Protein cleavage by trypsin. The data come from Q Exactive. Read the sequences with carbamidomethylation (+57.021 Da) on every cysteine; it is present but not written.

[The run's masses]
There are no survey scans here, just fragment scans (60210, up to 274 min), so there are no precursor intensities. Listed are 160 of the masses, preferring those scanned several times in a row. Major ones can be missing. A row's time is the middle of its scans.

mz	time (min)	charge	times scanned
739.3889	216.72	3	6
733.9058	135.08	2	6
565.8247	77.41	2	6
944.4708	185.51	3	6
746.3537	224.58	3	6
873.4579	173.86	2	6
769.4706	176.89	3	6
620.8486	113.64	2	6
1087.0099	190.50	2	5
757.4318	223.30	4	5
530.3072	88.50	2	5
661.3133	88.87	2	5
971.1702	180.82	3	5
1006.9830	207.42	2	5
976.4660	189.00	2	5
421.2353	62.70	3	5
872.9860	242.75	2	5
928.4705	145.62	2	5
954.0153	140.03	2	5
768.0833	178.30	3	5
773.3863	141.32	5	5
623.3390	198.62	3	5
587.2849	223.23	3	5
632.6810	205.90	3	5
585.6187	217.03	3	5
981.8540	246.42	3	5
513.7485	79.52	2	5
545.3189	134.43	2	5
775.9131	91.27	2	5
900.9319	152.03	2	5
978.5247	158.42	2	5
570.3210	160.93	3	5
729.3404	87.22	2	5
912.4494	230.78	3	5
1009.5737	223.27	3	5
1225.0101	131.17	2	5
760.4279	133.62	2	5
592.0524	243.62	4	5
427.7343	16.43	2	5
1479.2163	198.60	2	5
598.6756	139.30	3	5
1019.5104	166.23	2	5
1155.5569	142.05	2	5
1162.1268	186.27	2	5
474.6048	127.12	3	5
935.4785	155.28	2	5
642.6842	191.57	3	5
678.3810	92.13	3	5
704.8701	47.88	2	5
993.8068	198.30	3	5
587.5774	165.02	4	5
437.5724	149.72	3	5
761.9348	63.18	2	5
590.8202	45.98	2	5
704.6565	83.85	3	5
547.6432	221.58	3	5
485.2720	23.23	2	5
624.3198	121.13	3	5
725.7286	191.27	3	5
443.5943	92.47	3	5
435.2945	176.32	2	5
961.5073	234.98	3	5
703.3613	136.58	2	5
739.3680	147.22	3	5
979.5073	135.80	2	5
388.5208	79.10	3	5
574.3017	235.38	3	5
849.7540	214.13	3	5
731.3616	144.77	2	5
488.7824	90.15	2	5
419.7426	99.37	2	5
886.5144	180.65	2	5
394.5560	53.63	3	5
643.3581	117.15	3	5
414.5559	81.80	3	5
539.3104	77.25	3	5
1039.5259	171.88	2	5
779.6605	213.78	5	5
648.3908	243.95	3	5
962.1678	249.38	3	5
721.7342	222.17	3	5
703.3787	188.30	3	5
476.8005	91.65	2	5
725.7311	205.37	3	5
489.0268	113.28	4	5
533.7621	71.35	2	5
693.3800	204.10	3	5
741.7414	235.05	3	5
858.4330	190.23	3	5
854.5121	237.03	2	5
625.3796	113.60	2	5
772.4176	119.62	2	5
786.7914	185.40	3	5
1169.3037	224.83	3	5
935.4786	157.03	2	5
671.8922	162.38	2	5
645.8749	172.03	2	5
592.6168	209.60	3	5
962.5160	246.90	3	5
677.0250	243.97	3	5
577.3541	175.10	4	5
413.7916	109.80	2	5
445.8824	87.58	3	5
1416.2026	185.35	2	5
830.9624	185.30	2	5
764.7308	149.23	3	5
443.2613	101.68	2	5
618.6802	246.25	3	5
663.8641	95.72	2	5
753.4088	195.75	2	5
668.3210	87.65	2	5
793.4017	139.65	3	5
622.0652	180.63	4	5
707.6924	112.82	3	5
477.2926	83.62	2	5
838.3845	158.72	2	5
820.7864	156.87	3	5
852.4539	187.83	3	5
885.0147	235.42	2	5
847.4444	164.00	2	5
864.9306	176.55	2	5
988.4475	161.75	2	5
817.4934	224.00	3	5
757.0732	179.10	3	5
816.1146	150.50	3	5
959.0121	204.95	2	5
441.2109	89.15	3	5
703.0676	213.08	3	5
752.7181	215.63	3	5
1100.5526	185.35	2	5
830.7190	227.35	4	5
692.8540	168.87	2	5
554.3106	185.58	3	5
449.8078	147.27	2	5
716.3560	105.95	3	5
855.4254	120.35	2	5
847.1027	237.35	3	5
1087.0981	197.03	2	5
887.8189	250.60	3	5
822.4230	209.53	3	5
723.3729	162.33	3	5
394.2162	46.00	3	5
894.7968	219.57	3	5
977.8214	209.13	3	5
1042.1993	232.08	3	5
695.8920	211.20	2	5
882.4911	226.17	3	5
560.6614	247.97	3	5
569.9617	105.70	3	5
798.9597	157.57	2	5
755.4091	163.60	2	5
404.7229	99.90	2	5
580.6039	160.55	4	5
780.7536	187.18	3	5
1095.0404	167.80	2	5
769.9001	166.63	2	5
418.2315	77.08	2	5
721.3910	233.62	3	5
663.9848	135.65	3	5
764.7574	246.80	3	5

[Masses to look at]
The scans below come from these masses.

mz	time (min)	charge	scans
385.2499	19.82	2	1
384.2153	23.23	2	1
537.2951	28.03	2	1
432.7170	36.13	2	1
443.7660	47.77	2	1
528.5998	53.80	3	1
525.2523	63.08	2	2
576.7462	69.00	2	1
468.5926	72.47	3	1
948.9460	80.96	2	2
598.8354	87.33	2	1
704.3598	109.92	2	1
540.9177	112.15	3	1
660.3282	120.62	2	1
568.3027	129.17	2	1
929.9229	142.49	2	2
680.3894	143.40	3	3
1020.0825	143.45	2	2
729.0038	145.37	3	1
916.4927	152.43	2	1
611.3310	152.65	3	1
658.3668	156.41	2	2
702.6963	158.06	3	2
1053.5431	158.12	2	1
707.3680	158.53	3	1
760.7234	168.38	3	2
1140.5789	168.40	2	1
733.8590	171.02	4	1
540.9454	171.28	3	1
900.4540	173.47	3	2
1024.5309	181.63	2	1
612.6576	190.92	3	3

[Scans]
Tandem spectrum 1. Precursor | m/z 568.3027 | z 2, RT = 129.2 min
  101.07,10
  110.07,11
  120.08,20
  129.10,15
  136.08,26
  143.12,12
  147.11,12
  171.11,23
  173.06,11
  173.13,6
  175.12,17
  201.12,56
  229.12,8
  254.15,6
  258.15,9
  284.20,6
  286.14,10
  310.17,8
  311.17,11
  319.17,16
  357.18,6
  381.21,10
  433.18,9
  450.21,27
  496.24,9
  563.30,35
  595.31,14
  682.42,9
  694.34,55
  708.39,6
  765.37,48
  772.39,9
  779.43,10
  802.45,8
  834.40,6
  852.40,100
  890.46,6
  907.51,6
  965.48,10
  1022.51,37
Candidate sequences:
1) LGLSAMIMGSR | near certain, 99%
Annotated peaks:
m/z 175.12: y1+
m/z 319.17: y3+
m/z 450.21: y4+
m/z 563.30: y5+
m/z 694.34: y6+
m/z 765.37: y7+
m/z 852.40: y8+
m/z 965.48: y9+
m/z 1022.51: y10+
m/z 171.11: b2+
m/z 284.20: b3+
m/z 433.18: y4-NH3+
m/z 834.40: y8-H2O+
m/z 143.12: a2+
m/z 173.13: int. LS-CO
m/z 201.12: int. LS
m/z 258.15: int. GLS

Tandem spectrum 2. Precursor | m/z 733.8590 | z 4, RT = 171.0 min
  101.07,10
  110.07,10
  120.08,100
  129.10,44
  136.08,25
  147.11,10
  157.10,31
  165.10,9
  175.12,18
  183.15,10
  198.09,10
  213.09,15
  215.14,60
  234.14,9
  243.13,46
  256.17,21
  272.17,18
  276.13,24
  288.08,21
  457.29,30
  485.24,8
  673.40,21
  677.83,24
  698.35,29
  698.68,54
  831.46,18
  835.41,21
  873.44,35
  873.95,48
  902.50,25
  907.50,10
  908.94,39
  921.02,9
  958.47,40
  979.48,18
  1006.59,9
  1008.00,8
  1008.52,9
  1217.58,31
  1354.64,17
Candidate sequences:
1) LEFQDGDLVVFSEVHGMSELND(+14.02)GKPR | long shot, 25%
2) LEFQDGDLVVFSEVHGMSE(+14.02)LNDGKPR | long shot, 15%
Annotated peaks, taking the likeliest candidate:
m/z 175.12: y1+
m/z 272.17: y2+
m/z 457.29: y4+
m/z 1217.58: y11+
m/z 1354.64: y12+
m/z 677.83: y12++
m/z 485.24: y13+++
m/z 835.41: y15++
m/z 908.94: y16++
m/z 958.47: y17++
m/z 1008.00: y18++
m/z 243.13: b2+
m/z 215.14: a2+
m/z 276.13: int. FQ
m/z 288.08: int. DGD
m/z 101.07: Q immonium
m/z 110.07: H immonium
m/z 120.08: F immonium

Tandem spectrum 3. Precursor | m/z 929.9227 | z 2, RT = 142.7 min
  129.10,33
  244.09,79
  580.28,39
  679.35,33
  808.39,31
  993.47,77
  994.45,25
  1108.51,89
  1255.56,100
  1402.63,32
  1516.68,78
Candidate sequences:
1) DAGVNFFDNAEVYANGR | near certain, 99%
Annotated peaks:
m/z 580.28: y5+
m/z 679.35: y6+
m/z 808.39: y7+
m/z 993.47: y9+
m/z 1108.51: y10+
m/z 1255.56: y11+
m/z 1402.63: y12+
m/z 1516.68: y13+
m/z 244.09: b3+

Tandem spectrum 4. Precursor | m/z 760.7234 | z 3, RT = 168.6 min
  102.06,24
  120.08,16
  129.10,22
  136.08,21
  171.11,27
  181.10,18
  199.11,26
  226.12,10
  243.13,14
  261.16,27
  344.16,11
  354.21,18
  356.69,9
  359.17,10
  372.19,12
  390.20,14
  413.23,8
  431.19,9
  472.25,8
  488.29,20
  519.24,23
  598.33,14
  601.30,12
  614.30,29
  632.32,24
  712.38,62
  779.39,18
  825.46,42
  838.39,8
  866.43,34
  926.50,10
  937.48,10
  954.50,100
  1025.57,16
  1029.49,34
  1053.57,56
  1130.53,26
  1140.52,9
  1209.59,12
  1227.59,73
Candidate sequences:
1) KGPAPFNLEVPTYSFLEENK | near certain, 99%
Annotated peaks:
m/z 261.16: y2+
m/z 390.20: y3+
m/z 519.24: y4+
m/z 632.32: y5+
m/z 779.39: y6+
m/z 866.43: y7+
m/z 1029.49: y8+
m/z 1130.53: y9+
m/z 1227.59: y10+
m/z 614.30: y10++
m/z 354.21: b4+
m/z 598.33: b6+
m/z 712.38: b7+
m/z 356.69: b7++
m/z 825.46: b8+
m/z 413.23: b8++
m/z 954.50: b9+
m/z 1053.57: b10+
m/z 129.10: y1-H2O+
m/z 372.19: y3-H2O+
m/z 1209.59: y10-H2O+
m/z 937.48: b9-NH3+
m/z 926.50: a9+
m/z 1025.57: a10+
m/z 171.11: int. PT-CO
m/z 181.10: int. PT-H2O
m/z 199.11: int. PT
m/z 226.12: int. GPA
m/z 243.13: int. LE
m/z 359.17: int. PFN
m/z 472.25: int. PFNL
m/z 601.30: int. PFNLE
m/z 102.06: E immonium
m/z 120.08: F immonium
m/z 136.08: Y immonium

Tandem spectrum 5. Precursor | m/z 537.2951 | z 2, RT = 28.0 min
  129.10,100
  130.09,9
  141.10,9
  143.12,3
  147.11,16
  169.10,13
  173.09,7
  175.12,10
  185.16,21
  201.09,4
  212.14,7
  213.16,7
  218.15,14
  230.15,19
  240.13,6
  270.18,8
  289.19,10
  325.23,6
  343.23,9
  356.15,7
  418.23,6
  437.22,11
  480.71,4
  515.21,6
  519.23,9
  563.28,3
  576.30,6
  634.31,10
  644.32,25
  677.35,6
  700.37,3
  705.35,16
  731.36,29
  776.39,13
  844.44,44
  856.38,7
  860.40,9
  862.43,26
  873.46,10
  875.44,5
Candidate sequences:
1) TKLSPEEAAK | near certain, 99%
Annotated peaks:
m/z 147.11: y1+
m/z 218.15: y2+
m/z 289.19: y3+
m/z 418.23: y4+
m/z 644.32: y6+
m/z 731.36: y7+
m/z 844.44: y8+
m/z 230.15: b2+
m/z 343.23: b3+
m/z 129.10: y1-H2O+
m/z 130.09: y1-NH3+
m/z 212.14: b2-H2O+
m/z 325.23: b3-H2O+
m/z 356.15: int. PEE

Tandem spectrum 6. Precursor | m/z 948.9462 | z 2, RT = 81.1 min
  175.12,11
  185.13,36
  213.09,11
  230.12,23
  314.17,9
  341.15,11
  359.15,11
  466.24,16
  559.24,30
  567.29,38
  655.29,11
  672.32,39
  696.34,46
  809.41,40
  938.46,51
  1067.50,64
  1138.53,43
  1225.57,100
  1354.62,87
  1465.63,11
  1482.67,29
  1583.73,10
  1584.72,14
Candidate sequences:
1) IAETQESAEEIETYQR | near certain, 99%
Annotated peaks:
m/z 175.12: y1+
m/z 466.24: y3+
m/z 567.29: y4+
m/z 696.34: y5+
m/z 809.41: y6+
m/z 938.46: y7+
m/z 1067.50: y8+
m/z 1138.53: y9+
m/z 1225.57: y10+
m/z 1354.62: y11+
m/z 1482.67: y12+
m/z 1583.73: y13+
m/z 185.13: b2+
m/z 314.17: b3+
m/z 672.32: b6+
m/z 1465.63: y12-NH3+
m/z 655.29: b6-NH3+
m/z 230.12: int. TQ
m/z 1584.72: y13+ isotope

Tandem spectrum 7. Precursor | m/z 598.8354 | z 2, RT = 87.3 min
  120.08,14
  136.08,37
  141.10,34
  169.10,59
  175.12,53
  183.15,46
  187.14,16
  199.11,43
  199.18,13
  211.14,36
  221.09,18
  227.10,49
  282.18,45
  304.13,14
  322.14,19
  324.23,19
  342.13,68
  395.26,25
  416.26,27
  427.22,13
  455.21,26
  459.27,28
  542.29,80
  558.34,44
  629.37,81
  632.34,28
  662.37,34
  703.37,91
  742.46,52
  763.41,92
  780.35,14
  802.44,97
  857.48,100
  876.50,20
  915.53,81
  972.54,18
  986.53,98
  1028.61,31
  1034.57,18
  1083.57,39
Candidate sequences:
1) IPEDLAVNVAR | near certain, 99%
Annotated peaks:
m/z 175.12: y1+
m/z 459.27: y4+
m/z 558.34: y5+
m/z 629.37: y6+
m/z 742.46: y7+
m/z 857.48: y8+
m/z 986.53: y9+
m/z 1083.57: y10+
m/z 542.29: y10++
m/z 211.14: b2+
m/z 455.21: b4+
m/z 183.15: a2+
m/z 427.22: a4+
m/z 342.13: int. PED
Likely co-fragmented peptide: APILVATDVAAR, charge 2, m/z 598.85; its peaks: b2+ 169.10, b3+ 282.18, b4+ 395.26, y4+ 416.26, y6+ 632.34, y7+ 703.37, y8+ 802.44, y9+ 915.53, y10+ 1028.61

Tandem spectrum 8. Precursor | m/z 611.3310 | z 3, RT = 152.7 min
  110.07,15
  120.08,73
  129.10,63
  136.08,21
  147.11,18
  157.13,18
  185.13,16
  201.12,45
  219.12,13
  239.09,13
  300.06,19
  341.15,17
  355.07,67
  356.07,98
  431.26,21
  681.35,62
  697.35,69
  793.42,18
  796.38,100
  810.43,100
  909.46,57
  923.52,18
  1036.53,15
Candidate sequences:
1) DLKPENLLLDSYGNLK | very likely, 90%
Annotated peaks:
m/z 147.11: y1+
m/z 431.26: y4+
m/z 681.35: y6+
m/z 796.38: y7+
m/z 909.46: y8+
m/z 697.35: b6+
m/z 810.43: b7+
m/z 923.52: b8+
m/z 129.10: y1-H2O+
m/z 201.12: a2+
m/z 136.08: Y immonium

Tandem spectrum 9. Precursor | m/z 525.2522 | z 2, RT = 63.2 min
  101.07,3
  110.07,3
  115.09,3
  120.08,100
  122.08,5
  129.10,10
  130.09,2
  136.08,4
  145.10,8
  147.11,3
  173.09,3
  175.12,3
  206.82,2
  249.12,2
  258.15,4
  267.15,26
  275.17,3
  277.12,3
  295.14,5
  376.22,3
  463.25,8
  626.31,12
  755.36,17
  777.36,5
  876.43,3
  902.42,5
Candidate sequences:
1) FFEYSTQK | near certain, 99%
Annotated peaks:
m/z 147.11: y1+
m/z 275.17: y2+
m/z 376.22: y3+
m/z 463.25: y4+
m/z 626.31: y5+
m/z 755.36: y6+
m/z 902.42: y7+
m/z 295.14: b2+
m/z 129.10: y1-H2O+
m/z 130.09: y1-NH3+
m/z 258.15: y2-NH3+
m/z 267.15: a2+
m/z 249.12: int. FE-CO
m/z 277.12: int. FE
m/z 101.07: Q immonium
m/z 120.08: F immonium
m/z 136.08: Y immonium

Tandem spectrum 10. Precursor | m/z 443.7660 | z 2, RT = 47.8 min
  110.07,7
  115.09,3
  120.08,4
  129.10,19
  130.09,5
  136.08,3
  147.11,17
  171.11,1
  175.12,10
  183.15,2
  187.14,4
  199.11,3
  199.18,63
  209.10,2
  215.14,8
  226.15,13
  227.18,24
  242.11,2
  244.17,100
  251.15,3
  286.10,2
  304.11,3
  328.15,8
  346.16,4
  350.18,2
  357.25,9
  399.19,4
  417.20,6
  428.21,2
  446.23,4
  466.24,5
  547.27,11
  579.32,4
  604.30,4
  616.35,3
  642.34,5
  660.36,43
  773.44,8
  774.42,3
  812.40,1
Candidate sequences:
1) IILTSDPK | near certain, 99%
Annotated peaks:
m/z 147.11: y1+
m/z 244.17: y2+
m/z 446.23: y4+
m/z 547.27: y5+
m/z 660.36: y6+
m/z 773.44: y7+
m/z 227.18: b2+
m/z 129.10: y1-H2O+
m/z 130.09: y1-NH3+
m/z 226.15: y2-H2O+
m/z 428.21: y4-H2O+
m/z 642.34: y6-H2O+
m/z 199.18: a2+
m/z 187.14: int. LT-CO
m/z 215.14: int. LT
m/z 286.10: int. TSD-H2O
m/z 304.11: int. TSD
m/z 417.20: int. LTSD

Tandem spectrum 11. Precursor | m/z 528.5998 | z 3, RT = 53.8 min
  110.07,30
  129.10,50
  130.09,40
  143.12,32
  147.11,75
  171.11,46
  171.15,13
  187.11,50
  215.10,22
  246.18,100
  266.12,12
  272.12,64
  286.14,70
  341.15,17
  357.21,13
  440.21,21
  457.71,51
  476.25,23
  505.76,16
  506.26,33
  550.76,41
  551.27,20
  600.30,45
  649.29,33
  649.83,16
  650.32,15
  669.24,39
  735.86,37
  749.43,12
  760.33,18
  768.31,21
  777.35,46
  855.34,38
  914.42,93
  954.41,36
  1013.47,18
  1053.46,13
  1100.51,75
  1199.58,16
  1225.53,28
Candidate sequences:
1) LGDVVSVHQCQDVK | near certain, 99%
Annotated peaks:
m/z 147.11: y1+
m/z 246.18: y2+
m/z 649.29: y5+
m/z 777.35: y6+
m/z 914.42: y7+
m/z 457.71: y7++
m/z 1013.47: y8+
m/z 1100.51: y9+
m/z 550.76: y9++
m/z 1199.58: y10+
m/z 600.30: y10++
m/z 649.83: y11++
m/z 735.86: y13++
m/z 171.11: b2+
m/z 286.14: b3+
m/z 129.10: y1-H2O+
m/z 130.09: y1-NH3+
m/z 760.33: y6-NH3+
m/z 143.12: a2+
m/z 187.11: int. VS
m/z 215.10: int. DV
m/z 266.12: int. HQ
m/z 272.12: int. GDV
m/z 110.07: H immonium

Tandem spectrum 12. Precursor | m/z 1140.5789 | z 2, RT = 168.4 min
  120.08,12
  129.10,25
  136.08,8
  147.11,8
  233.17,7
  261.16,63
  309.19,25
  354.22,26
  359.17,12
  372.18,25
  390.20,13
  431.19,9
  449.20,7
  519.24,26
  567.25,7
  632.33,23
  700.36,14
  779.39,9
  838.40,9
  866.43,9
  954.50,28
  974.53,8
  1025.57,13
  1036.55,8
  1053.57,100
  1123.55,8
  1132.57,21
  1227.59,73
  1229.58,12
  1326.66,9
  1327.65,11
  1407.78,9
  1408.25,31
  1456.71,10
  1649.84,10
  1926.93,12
The same neutral mass as scan 4, in a different charge state and at about the same time. Shared peaks include scan 4's b10+, y2+, y3+, y4+, y5+, y6+, y7+ and y10+.
Candidate sequences:
1) KGPAPFNLEVPTYSFLEENK | near certain, 99%
Annotated peaks:
m/z 147.11: y1+
m/z 261.16: y2+
m/z 390.20: y3+
m/z 519.24: y4+
m/z 632.33: y5+
m/z 779.39: y6+
m/z 866.43: y7+
m/z 1227.59: y10+
m/z 1326.66: y11+
m/z 1926.93: y16+
m/z 354.22: b4+
m/z 954.50: b9+
m/z 1053.57: b10+
m/z 129.10: y1-H2O+
m/z 372.18: y3-H2O+
m/z 1036.55: b10-NH3+
m/z 359.17: int. PFN
m/z 120.08: F immonium
m/z 136.08: Y immonium

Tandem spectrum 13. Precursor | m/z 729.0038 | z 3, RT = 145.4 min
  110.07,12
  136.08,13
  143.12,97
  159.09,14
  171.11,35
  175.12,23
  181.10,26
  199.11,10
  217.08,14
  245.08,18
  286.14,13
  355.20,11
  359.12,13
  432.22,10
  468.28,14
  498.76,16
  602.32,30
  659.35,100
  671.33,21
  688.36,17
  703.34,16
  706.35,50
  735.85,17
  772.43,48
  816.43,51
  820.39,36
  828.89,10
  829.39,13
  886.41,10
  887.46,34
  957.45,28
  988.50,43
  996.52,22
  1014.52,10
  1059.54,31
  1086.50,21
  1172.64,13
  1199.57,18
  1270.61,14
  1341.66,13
Candidate sequences:
1) GIDENWEAALEHNP(+15.99)EAFAR | likely, 70%
Annotated peaks:
m/z 175.12: y1+
m/z 706.35: y6+
m/z 820.39: y7+
m/z 957.45: y8+
m/z 1086.50: y9+
m/z 1199.57: y10+
m/z 1270.61: y11+
m/z 1341.66: y12+
m/z 671.33: y12++
m/z 735.85: y13++
m/z 828.89: y14++
m/z 171.11: b2+
m/z 286.14: b3+
m/z 143.12: a2+
m/z 217.08: int. DE-CO
m/z 245.08: int. DE
m/z 359.12: int. DEN
m/z 110.07: H immonium
m/z 159.09: W immonium
m/z 829.39: y14++ isotope

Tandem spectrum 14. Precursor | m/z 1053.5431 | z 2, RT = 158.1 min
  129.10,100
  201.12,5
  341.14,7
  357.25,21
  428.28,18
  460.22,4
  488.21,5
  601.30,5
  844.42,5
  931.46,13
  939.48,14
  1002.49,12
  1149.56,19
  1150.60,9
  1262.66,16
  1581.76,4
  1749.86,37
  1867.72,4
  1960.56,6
Candidate sequences:
1) DLKPENFLFASTAEDAPLK | very likely, 90%
Annotated peaks:
m/z 357.25: y3+
m/z 428.28: y4+
m/z 931.46: y9+
m/z 1002.49: y10+
m/z 1149.56: y11+
m/z 939.48: y17++
m/z 844.42: b7+
m/z 1262.66: b11+
m/z 1749.86: b16+
m/z 129.10: y1-H2O+
m/z 201.12: a2+
m/z 341.14: int. PEN
m/z 488.21: int. PENF
m/z 601.30: int. PENFL

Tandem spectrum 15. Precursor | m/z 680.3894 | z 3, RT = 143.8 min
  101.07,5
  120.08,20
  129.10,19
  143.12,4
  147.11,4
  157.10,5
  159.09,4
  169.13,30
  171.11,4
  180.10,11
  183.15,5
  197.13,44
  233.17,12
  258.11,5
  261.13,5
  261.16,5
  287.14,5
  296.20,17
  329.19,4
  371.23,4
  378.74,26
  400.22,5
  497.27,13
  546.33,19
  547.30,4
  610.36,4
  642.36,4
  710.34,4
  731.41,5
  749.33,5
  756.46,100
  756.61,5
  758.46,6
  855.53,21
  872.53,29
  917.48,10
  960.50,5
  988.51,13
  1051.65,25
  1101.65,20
Candidate sequences:
1) FIQGTIAEGAPVVPISAQLK | very likely, 90%
Annotated peaks:
m/z 147.11: y1+
m/z 546.33: y5+
m/z 756.46: y7+
m/z 378.74: y7++
m/z 855.53: y8+
m/z 1051.65: y10+
m/z 261.16: b2+
m/z 547.30: b5+
m/z 731.41: b7+
m/z 917.48: b9+
m/z 988.51: b10+
m/z 129.10: y1-H2O+
m/z 371.23: y3-NH3+
m/z 642.36: b6-H2O+
m/z 233.17: a2+
m/z 169.13: int. PV-CO
m/z 197.13: int. PV
m/z 258.11: int. AEG
m/z 287.14: int. QGT
m/z 296.20: int. PVV
m/z 400.22: int. IQGT
m/z 497.27: int. PISAQ
m/z 610.36: int. PISAQL
m/z 101.07: Q immonium
m/z 120.08: F immonium

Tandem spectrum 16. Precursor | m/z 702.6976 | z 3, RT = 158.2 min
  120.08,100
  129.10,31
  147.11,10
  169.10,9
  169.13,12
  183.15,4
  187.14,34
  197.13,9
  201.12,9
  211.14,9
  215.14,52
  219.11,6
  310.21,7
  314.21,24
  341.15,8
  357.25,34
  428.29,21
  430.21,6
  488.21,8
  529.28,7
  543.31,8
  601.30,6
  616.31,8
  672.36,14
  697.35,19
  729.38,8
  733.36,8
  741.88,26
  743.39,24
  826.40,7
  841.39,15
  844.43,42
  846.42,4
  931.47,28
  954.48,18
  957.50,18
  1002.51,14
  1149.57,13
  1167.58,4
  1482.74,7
The same neutral mass as scan 14, in a different charge state and at about the same time. Shared peaks include scan 14's b7+, y3+, y4+, y9+, y10+ and y11+.
Candidate sequences:
1) DLKPENFLFASTAEDAPLK | near certain, 99%
Annotated peaks:
m/z 147.11: y1+
m/z 357.25: y3+
m/z 428.29: y4+
m/z 543.31: y5+
m/z 672.36: y6+
m/z 743.39: y7+
m/z 931.47: y9+
m/z 1002.51: y10+
m/z 1149.57: y11+
m/z 697.35: b6+
m/z 844.43: b7+
m/z 957.50: b8+
m/z 129.10: y1-H2O+
m/z 826.40: b7-H2O+
m/z 201.12: a2+
m/z 169.10: int. AP
m/z 183.15: int. PL-CO
m/z 211.14: int. PL
m/z 219.11: int. FA
m/z 341.15: int. PEN
m/z 488.21: int. PENF
m/z 601.30: int. PENFL
m/z 120.08: F immonium
Likely co-fragmented peptide: TLVLPVPAFNVINGGSHAGNK, charge 3, m/z 702.39; its peaks: b2+ 215.14, b3+ 314.21, y9+ 841.39, y10+ 954.48, y12+ 1167.58, y15+ 1482.74

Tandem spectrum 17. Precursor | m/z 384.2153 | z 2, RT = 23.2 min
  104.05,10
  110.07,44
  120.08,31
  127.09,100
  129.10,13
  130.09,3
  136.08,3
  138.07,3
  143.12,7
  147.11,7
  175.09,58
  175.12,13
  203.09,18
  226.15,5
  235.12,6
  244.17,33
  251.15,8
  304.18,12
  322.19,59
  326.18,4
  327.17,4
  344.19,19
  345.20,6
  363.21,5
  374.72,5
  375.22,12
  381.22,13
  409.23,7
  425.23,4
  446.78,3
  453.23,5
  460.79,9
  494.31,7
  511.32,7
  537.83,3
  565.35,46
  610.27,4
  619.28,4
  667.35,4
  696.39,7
Candidate sequences:
1) AMALHPK | near certain, 99%
Annotated peaks:
m/z 147.11: y1+
m/z 244.17: y2+
m/z 381.22: y3+
m/z 494.31: y4+
m/z 565.35: y5+
m/z 696.39: y6+
m/z 203.09: b2+
m/z 129.10: y1-H2O+
m/z 130.09: y1-NH3+
m/z 226.15: y2-H2O+
m/z 363.21: y3-H2O+
m/z 175.09: a2+
m/z 235.12: int. HP
m/z 251.15: int. LH
m/z 322.19: int. ALH
m/z 453.23: int. MALH
m/z 104.05: M immonium
m/z 110.07: H immonium

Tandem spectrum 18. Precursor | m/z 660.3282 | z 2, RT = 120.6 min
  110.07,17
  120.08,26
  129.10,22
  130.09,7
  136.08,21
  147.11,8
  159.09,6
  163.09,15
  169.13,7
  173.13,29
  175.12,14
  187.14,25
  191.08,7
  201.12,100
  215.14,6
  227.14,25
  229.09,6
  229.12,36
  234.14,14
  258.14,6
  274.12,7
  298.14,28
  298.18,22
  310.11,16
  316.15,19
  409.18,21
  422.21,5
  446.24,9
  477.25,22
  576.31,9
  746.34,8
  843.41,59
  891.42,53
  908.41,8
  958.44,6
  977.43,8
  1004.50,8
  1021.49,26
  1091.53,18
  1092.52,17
Candidate sequences:
1) DLSIGEEVGWSK | near certain, 99%
Annotated peaks:
m/z 147.11: y1+
m/z 234.14: y2+
m/z 477.25: y4+
m/z 576.31: y5+
m/z 891.42: y8+
m/z 1004.50: y9+
m/z 1091.53: y10+
m/z 229.12: b2+
m/z 316.15: b3+
m/z 843.41: b8+
m/z 129.10: y1-H2O+
m/z 130.09: y1-NH3+
m/z 298.14: b3-H2O+
m/z 201.12: a2+
m/z 258.14: int. SIG
m/z 274.12: int. WS
m/z 159.09: W immonium

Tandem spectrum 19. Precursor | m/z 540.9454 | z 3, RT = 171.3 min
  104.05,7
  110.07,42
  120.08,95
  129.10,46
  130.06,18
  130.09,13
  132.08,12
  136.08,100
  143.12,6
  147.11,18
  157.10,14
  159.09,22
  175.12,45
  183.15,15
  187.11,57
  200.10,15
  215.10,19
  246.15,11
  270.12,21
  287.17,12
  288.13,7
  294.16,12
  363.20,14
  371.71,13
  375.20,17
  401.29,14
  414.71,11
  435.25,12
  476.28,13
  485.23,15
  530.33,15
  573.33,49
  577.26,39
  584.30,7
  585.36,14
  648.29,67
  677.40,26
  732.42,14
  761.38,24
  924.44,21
Candidate sequences:
1) DVAQAVLYLASDEAR | near certain, 99%
Annotated peaks:
m/z 175.12: y1+
m/z 246.15: y2+
m/z 375.20: y3+
m/z 577.26: y5+
m/z 648.29: y6+
m/z 761.38: y7+
m/z 924.44: y8+
m/z 215.10: b2+
m/z 485.23: b5+
m/z 584.30: b6+
m/z 187.11: a2+
m/z 200.10: int. AQ
m/z 136.08: Y immonium

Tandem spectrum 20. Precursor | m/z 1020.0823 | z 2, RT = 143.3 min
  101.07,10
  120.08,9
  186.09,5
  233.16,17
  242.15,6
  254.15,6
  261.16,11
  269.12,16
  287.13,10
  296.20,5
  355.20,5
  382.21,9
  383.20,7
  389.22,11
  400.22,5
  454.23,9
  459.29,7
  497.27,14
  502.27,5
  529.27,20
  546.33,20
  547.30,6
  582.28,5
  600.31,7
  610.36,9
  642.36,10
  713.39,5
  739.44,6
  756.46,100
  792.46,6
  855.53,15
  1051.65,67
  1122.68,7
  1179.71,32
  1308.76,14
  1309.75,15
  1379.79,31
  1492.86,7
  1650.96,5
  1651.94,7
The same neutral mass as scan 15, in a different charge state and at about the same time. The peaks in common include scan 15's b2+, y5+, y7+, y8+ and y10+.
Candidate sequences:
1) FIQGTIAEGAPVVPISAQLK | near certain, 99%
Annotated peaks:
m/z 459.29: y4+
m/z 546.33: y5+
m/z 756.46: y7+
m/z 855.53: y8+
m/z 1051.65: y10+
m/z 1122.68: y11+
m/z 1179.71: y12+
m/z 1308.76: y13+
m/z 1379.79: y14+
m/z 1492.86: y15+
m/z 1650.96: y17+
m/z 261.16: b2+
m/z 389.22: b3+
m/z 739.44: y7-NH3+
m/z 529.27: b5-H2O+
m/z 642.36: b6-H2O+
m/z 713.39: b7-H2O+
m/z 233.16: a2+
m/z 186.09: int. QG
m/z 242.15: int. IQ
m/z 269.12: int. QGT-H2O
m/z 287.13: int. QGT
m/z 296.20: int. PVV
m/z 400.22: int. IQGT
m/z 497.27: int. PISAQ
m/z 610.36: int. PISAQL
m/z 101.07: Q immonium
m/z 120.08: F immonium
m/z 1309.75: y13+ isotope

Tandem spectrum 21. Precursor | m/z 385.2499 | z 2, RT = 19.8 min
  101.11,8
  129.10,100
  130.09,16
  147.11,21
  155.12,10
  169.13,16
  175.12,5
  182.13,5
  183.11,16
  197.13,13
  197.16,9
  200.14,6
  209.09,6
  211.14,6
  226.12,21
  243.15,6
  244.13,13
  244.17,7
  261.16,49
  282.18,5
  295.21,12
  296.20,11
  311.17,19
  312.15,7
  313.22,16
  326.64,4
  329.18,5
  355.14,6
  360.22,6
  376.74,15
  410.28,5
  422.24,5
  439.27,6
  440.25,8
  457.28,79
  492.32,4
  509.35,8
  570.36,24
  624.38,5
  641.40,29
Candidate sequences:
1) KALPVNK | near certain, 99%
Annotated peaks:
m/z 147.11: y1+
m/z 261.16: y2+
m/z 360.22: y3+
m/z 457.28: y4+
m/z 570.36: y5+
m/z 641.40: y6+
m/z 200.14: b2+
m/z 313.22: b3+
m/z 410.28: b4+
m/z 509.35: b5+
m/z 129.10: y1-H2O+
m/z 130.09: y1-NH3+
m/z 243.15: y2-H2O+
m/z 244.13: y2-NH3+
m/z 439.27: y4-H2O+
m/z 440.25: y4-NH3+
m/z 624.38: y6-NH3+
m/z 182.13: b2-H2O+
m/z 183.11: b2-NH3+
m/z 295.21: b3-H2O+
m/z 296.20: b3-NH3+
m/z 197.13: b4-NH3++
m/z 492.32: b5-NH3+
m/z 101.11: a1+
m/z 376.74: parent-NH3++
m/z 211.14: int. LP
m/z 282.18: int. ALP
m/z 311.17: int. PVN

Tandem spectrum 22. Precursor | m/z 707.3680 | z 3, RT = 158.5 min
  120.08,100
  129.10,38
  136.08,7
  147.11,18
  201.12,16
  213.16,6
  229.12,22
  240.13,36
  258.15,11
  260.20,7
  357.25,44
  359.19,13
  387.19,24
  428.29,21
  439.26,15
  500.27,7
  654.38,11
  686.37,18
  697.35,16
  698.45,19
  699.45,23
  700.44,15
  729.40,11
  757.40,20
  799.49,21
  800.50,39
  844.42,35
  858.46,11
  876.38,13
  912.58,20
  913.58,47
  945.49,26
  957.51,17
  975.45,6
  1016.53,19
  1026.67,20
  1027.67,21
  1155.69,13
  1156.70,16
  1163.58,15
Candidate sequences: unknown

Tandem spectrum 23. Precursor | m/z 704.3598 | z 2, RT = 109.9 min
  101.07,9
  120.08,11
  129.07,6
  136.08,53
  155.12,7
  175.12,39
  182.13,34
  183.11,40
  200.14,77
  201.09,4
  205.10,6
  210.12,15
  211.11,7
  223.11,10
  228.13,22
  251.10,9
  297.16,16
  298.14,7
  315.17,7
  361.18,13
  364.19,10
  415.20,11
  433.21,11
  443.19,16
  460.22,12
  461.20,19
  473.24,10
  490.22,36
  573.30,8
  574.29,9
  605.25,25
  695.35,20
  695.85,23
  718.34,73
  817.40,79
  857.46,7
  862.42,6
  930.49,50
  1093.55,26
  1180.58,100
Candidate sequences:
1) QVSYLVLDEADR | near certain, 99%
Annotated peaks:
m/z 175.12: y1+
m/z 361.18: y3+
m/z 490.22: y4+
m/z 605.25: y5+
m/z 718.34: y6+
m/z 817.40: y7+
m/z 930.49: y8+
m/z 1093.55: y9+
m/z 1180.58: y10+
m/z 228.13: b2+
m/z 315.17: b3+
m/z 210.12: b2-H2O+
m/z 211.11: b2-NH3+
m/z 297.16: b3-H2O+
m/z 298.14: b3-NH3+
m/z 460.22: b4-H2O+
m/z 461.20: b4-NH3+
m/z 573.30: b5-H2O+
m/z 574.29: b5-NH3+
m/z 101.07: a1+
m/z 200.14: a2+
m/z 695.35: parent-H2O++
m/z 201.09: int. EA
m/z 223.11: int. SY-CO
m/z 251.10: int. SY
m/z 364.19: int. SYL
m/z 136.08: Y immonium
m/z 695.85: parent-H2O++ isotope

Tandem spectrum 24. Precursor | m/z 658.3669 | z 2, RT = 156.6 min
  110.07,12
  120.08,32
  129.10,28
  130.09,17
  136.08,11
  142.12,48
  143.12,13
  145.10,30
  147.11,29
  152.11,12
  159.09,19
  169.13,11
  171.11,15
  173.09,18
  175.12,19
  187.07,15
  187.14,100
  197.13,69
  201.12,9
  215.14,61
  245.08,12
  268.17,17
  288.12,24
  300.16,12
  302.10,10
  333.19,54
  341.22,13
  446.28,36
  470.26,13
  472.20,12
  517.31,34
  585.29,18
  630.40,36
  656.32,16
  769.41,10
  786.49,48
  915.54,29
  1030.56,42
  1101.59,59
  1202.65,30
Candidate sequences:
1) ITADEGVLALWK | near certain, 99%
Annotated peaks:
m/z 147.11: y1+
m/z 333.19: y2+
m/z 446.28: y3+
m/z 517.31: y4+
m/z 630.40: y5+
m/z 786.49: y7+
m/z 915.54: y8+
m/z 1030.56: y9+
m/z 1101.59: y10+
m/z 1202.65: y11+
m/z 215.14: b2+
m/z 129.10: y1-H2O+
m/z 130.09: y1-NH3+
m/z 197.13: b2-H2O+
m/z 268.17: b3-H2O+
m/z 187.14: a2+
m/z 145.10: int. TA-CO
m/z 173.09: int. TA
m/z 187.07: int. AD
m/z 245.08: int. DE
m/z 288.12: int. TAD
m/z 302.10: int. DEG
m/z 341.22: int. GVLA
m/z 159.09: W immonium

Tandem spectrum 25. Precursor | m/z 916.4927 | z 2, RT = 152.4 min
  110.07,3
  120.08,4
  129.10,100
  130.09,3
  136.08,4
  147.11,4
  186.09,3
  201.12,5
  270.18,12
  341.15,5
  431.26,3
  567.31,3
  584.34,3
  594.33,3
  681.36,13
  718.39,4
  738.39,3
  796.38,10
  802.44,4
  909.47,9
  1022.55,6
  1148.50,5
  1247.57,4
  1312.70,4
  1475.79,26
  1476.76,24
The same neutral mass as scan 8, at another charge and at about the same time. Recurring here: scan 8's y1+, y4+, y6+, y7+ and y8+.
Candidate sequences:
1) DLKPENLLLDSYGNLK | near certain, 99%
Annotated peaks:
m/z 147.11: y1+
m/z 431.26: y4+
m/z 594.33: y5+
m/z 681.36: y6+
m/z 796.38: y7+
m/z 909.47: y8+
m/z 1022.55: y9+
m/z 1475.79: y13+
m/z 738.39: y13++
m/z 802.44: y14++
m/z 129.10: y1-H2O+
m/z 130.09: y1-NH3+
m/z 567.31: b10-H2O++
m/z 201.12: a2+
m/z 341.15: int. PEN
m/z 136.08: Y immonium

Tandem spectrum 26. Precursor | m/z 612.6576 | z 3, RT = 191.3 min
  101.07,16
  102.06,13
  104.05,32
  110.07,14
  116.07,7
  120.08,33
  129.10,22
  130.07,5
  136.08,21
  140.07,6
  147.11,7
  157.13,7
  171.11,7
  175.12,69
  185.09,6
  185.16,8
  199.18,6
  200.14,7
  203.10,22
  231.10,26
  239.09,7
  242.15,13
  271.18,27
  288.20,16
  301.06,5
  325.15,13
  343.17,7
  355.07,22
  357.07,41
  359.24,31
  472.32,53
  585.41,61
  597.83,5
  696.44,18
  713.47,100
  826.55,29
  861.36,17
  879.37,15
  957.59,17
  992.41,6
Candidate sequences:
1) TETYGPTEMIQILAIR | near certain, 99%
Annotated peaks:
m/z 175.12: y1+
m/z 288.20: y2+
m/z 359.24: y3+
m/z 472.32: y4+
m/z 585.41: y5+
m/z 713.47: y6+
m/z 826.55: y7+
m/z 957.59: y8+
m/z 231.10: b2+
m/z 879.37: b8+
m/z 271.18: y2-NH3+
m/z 696.44: y6-NH3+
m/z 861.36: b8-H2O+
m/z 992.41: b9-H2O+
m/z 203.10: a2+
m/z 242.15: int. IQ
m/z 101.07: Q immonium
m/z 102.06: E immonium
m/z 104.05: M immonium
m/z 136.08: Y immonium

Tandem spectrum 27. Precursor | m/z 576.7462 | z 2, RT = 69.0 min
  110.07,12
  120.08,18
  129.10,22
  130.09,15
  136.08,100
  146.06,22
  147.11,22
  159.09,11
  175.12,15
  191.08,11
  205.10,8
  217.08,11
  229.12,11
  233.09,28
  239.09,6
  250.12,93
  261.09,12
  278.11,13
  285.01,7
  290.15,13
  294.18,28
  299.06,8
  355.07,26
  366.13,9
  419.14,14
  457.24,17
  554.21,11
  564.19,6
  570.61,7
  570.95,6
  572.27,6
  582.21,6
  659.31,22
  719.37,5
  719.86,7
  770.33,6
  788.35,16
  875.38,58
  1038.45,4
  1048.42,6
Candidate sequences:
1) NYSESDYFK | near certain, 99%
Annotated peaks:
m/z 147.11: y1+
m/z 294.18: y2+
m/z 457.24: y3+
m/z 572.27: y4+
m/z 659.31: y5+
m/z 788.35: y6+
m/z 875.38: y7+
m/z 1038.45: y8+
m/z 278.11: b2+
m/z 129.10: y1-H2O+
m/z 130.09: y1-NH3+
m/z 770.33: y6-H2O+
m/z 261.09: b2-NH3+
m/z 564.19: b5-NH3+
m/z 250.12: a2+
m/z 217.08: int. SE
m/z 366.13: int. SDY
m/z 419.14: int. SESD
m/z 120.08: F immonium
m/z 136.08: Y immonium

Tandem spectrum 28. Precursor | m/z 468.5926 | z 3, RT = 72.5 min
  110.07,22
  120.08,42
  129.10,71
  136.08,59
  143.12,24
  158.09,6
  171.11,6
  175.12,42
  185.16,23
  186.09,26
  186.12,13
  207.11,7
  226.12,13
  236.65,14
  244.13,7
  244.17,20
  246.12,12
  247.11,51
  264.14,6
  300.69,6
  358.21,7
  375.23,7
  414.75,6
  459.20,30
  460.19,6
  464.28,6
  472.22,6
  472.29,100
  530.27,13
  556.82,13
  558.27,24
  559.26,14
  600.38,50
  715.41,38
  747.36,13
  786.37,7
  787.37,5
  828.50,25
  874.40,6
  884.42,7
Candidate sequences:
1) QYANVLDKPLSR | near certain, 99%
Annotated peaks:
m/z 175.12: y1+
m/z 375.23: y3+
m/z 472.29: y4+
m/z 236.65: y4++
m/z 600.38: y5+
m/z 300.69: y5++
m/z 715.41: y6+
m/z 358.21: y6++
m/z 828.50: y7+
m/z 414.75: y7++
m/z 464.28: y8++
m/z 556.82: y10++
m/z 158.09: y1-NH3+
m/z 459.20: b4-H2O+
m/z 558.27: b5-H2O+
m/z 786.37: b7-H2O+
m/z 787.37: b7-NH3+
m/z 264.14: a2+
m/z 186.09: int. AN
m/z 244.13: int. DK
m/z 136.08: Y immonium

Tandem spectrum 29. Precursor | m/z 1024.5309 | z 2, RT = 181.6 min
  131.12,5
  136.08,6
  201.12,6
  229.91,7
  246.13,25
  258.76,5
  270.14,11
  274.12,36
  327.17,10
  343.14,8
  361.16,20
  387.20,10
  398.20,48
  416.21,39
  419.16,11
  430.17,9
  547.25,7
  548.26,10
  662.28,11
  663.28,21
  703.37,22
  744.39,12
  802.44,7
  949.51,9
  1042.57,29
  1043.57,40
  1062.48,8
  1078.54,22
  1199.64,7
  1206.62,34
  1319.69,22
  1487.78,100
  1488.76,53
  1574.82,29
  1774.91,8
Candidate sequences:
1) LCSLSPALQEFVGASELAR | near certain, 99%
Annotated peaks:
m/z 703.37: y7+
m/z 802.44: y8+
m/z 949.51: y9+
m/z 1078.54: y10+
m/z 1206.62: y11+
m/z 1319.69: y12+
m/z 1487.78: y14+
m/z 744.39: y14++
m/z 1574.82: y15+
m/z 1774.91: y17+
m/z 274.12: b2+
m/z 361.16: b3+
m/z 343.14: b3-H2O+
m/z 246.13: a2+
m/z 201.12: int. SL

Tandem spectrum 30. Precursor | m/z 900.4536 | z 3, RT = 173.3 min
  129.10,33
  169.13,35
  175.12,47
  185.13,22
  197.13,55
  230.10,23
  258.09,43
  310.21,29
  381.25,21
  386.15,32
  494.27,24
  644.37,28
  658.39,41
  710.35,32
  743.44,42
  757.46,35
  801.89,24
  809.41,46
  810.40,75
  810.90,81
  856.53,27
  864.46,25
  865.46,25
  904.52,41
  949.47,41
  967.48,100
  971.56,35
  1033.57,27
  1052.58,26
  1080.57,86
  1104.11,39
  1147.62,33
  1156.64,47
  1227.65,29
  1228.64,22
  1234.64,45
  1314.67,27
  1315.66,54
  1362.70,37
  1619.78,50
Candidate sequences:
1) VGSHISEVTGIPCQSNEFVQELLR | near certain, 99%
Annotated peaks:
m/z 175.12: y1+
m/z 658.39: y5+
m/z 757.46: y6+
m/z 904.52: y7+
m/z 1033.57: y8+
m/z 1147.62: y9+
m/z 1234.64: y10+
m/z 1362.70: y11+
m/z 1619.78: y13+
m/z 810.40: y13++
m/z 494.27: b5+
m/z 710.35: b7+
m/z 809.41: b8+
m/z 967.48: b10+
m/z 1080.57: b11+
m/z 801.89: y13-NH3++
m/z 949.47: b10-H2O+
m/z 129.10: a2+
m/z 1052.58: a11+
m/z 230.10: int. PC-CO
m/z 258.09: int. PC
m/z 386.15: int. PCQ
m/z 810.90: y13++ isotope

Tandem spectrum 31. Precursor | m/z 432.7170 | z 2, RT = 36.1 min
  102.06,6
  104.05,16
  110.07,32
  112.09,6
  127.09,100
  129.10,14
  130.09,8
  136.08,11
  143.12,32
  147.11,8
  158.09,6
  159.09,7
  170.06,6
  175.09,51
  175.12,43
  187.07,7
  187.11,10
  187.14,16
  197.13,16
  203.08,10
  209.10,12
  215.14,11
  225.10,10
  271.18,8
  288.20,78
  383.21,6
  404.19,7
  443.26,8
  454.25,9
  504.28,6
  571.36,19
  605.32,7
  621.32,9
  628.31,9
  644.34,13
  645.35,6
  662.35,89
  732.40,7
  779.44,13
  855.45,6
Candidate sequences:
1) AMGTTDIR | very likely, 90%
Annotated peaks:
m/z 175.12: y1+
m/z 288.20: y2+
m/z 504.28: y4+
m/z 605.32: y5+
m/z 662.35: y6+
m/z 203.08: b2+
m/z 158.09: y1-NH3+
m/z 271.18: y2-NH3+
m/z 644.34: y6-H2O+
m/z 175.09: a2+
m/z 104.05: M immonium
m/z 112.09: R-NH3 immonium

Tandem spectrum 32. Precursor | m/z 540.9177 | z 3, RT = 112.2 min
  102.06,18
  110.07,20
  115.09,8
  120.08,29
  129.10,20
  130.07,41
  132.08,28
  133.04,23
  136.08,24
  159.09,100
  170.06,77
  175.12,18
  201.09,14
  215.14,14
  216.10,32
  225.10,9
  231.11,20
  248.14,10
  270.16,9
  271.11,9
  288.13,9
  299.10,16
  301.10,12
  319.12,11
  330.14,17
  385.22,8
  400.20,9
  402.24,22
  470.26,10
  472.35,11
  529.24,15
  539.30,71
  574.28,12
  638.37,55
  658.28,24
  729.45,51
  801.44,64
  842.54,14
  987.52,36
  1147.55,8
Candidate sequences:
1) WEGTCWYVHNLR | near certain, 99%
Annotated peaks:
m/z 175.12: y1+
m/z 402.24: y3+
m/z 539.30: y4+
m/z 270.16: y4++
m/z 638.37: y5+
m/z 801.44: y6+
m/z 987.52: y7+
m/z 1147.55: y8+
m/z 574.28: y8++
m/z 385.22: y3-NH3+
m/z 288.13: a2+
m/z 400.20: int. YVH
m/z 102.06: E immonium
m/z 110.07: H immonium
m/z 133.04: C(cam) immonium
m/z 136.08: Y immonium
m/z 159.09: W immonium

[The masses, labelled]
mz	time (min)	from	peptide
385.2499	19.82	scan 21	KALPVNK
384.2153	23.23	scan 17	AMALHPK
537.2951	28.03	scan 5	TKLSPEEAAK
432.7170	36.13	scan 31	AMGTTDIR
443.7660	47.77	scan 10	IILTSDPK
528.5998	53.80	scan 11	LGDVVSVHQCQDVK
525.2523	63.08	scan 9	FFEYSTQK
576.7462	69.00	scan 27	NYSESDYFK
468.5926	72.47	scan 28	QYANVLDKPLSR
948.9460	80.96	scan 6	IAETQESAEEIETYQR
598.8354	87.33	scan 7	IPEDLAVNVAR
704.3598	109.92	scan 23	QVSYLVLDEADR
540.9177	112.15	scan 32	WEGTCWYVHNLR
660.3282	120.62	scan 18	DLSIGEEVGWSK
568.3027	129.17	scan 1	LGLSAMIMGSR
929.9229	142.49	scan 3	DAGVNFFDNAEVYANGR
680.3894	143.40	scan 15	FIQGTIAEGAPVVPISAQLK
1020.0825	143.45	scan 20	FIQGTIAEGAPVVPISAQLK
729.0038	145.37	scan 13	GIDENWEAALEHNP(+15.99)EAFAR (uncertain)
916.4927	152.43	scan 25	DLKPENLLLDSYGNLK
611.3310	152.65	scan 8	DLKPENLLLDSYGNLK
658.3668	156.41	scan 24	ITADEGVLALWK
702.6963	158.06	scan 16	DLKPENFLFASTAEDAPLK
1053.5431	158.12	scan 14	DLKPENFLFASTAEDAPLK
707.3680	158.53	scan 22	unlabelled
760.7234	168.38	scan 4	KGPAPFNLEVPTYSFLEENK
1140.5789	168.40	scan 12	KGPAPFNLEVPTYSFLEENK
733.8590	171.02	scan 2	LEFQDGDLVVFSEVHGMSELND(+14.02)GKPR (only a guess)
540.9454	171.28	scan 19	DVAQAVLYLASDEAR
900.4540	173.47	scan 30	VGSHISEVTGIPCQSNEFVQELLR
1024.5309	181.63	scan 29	LCSLSPALQEFVGASELAR
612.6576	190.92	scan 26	TETYGPTEMIQILAIR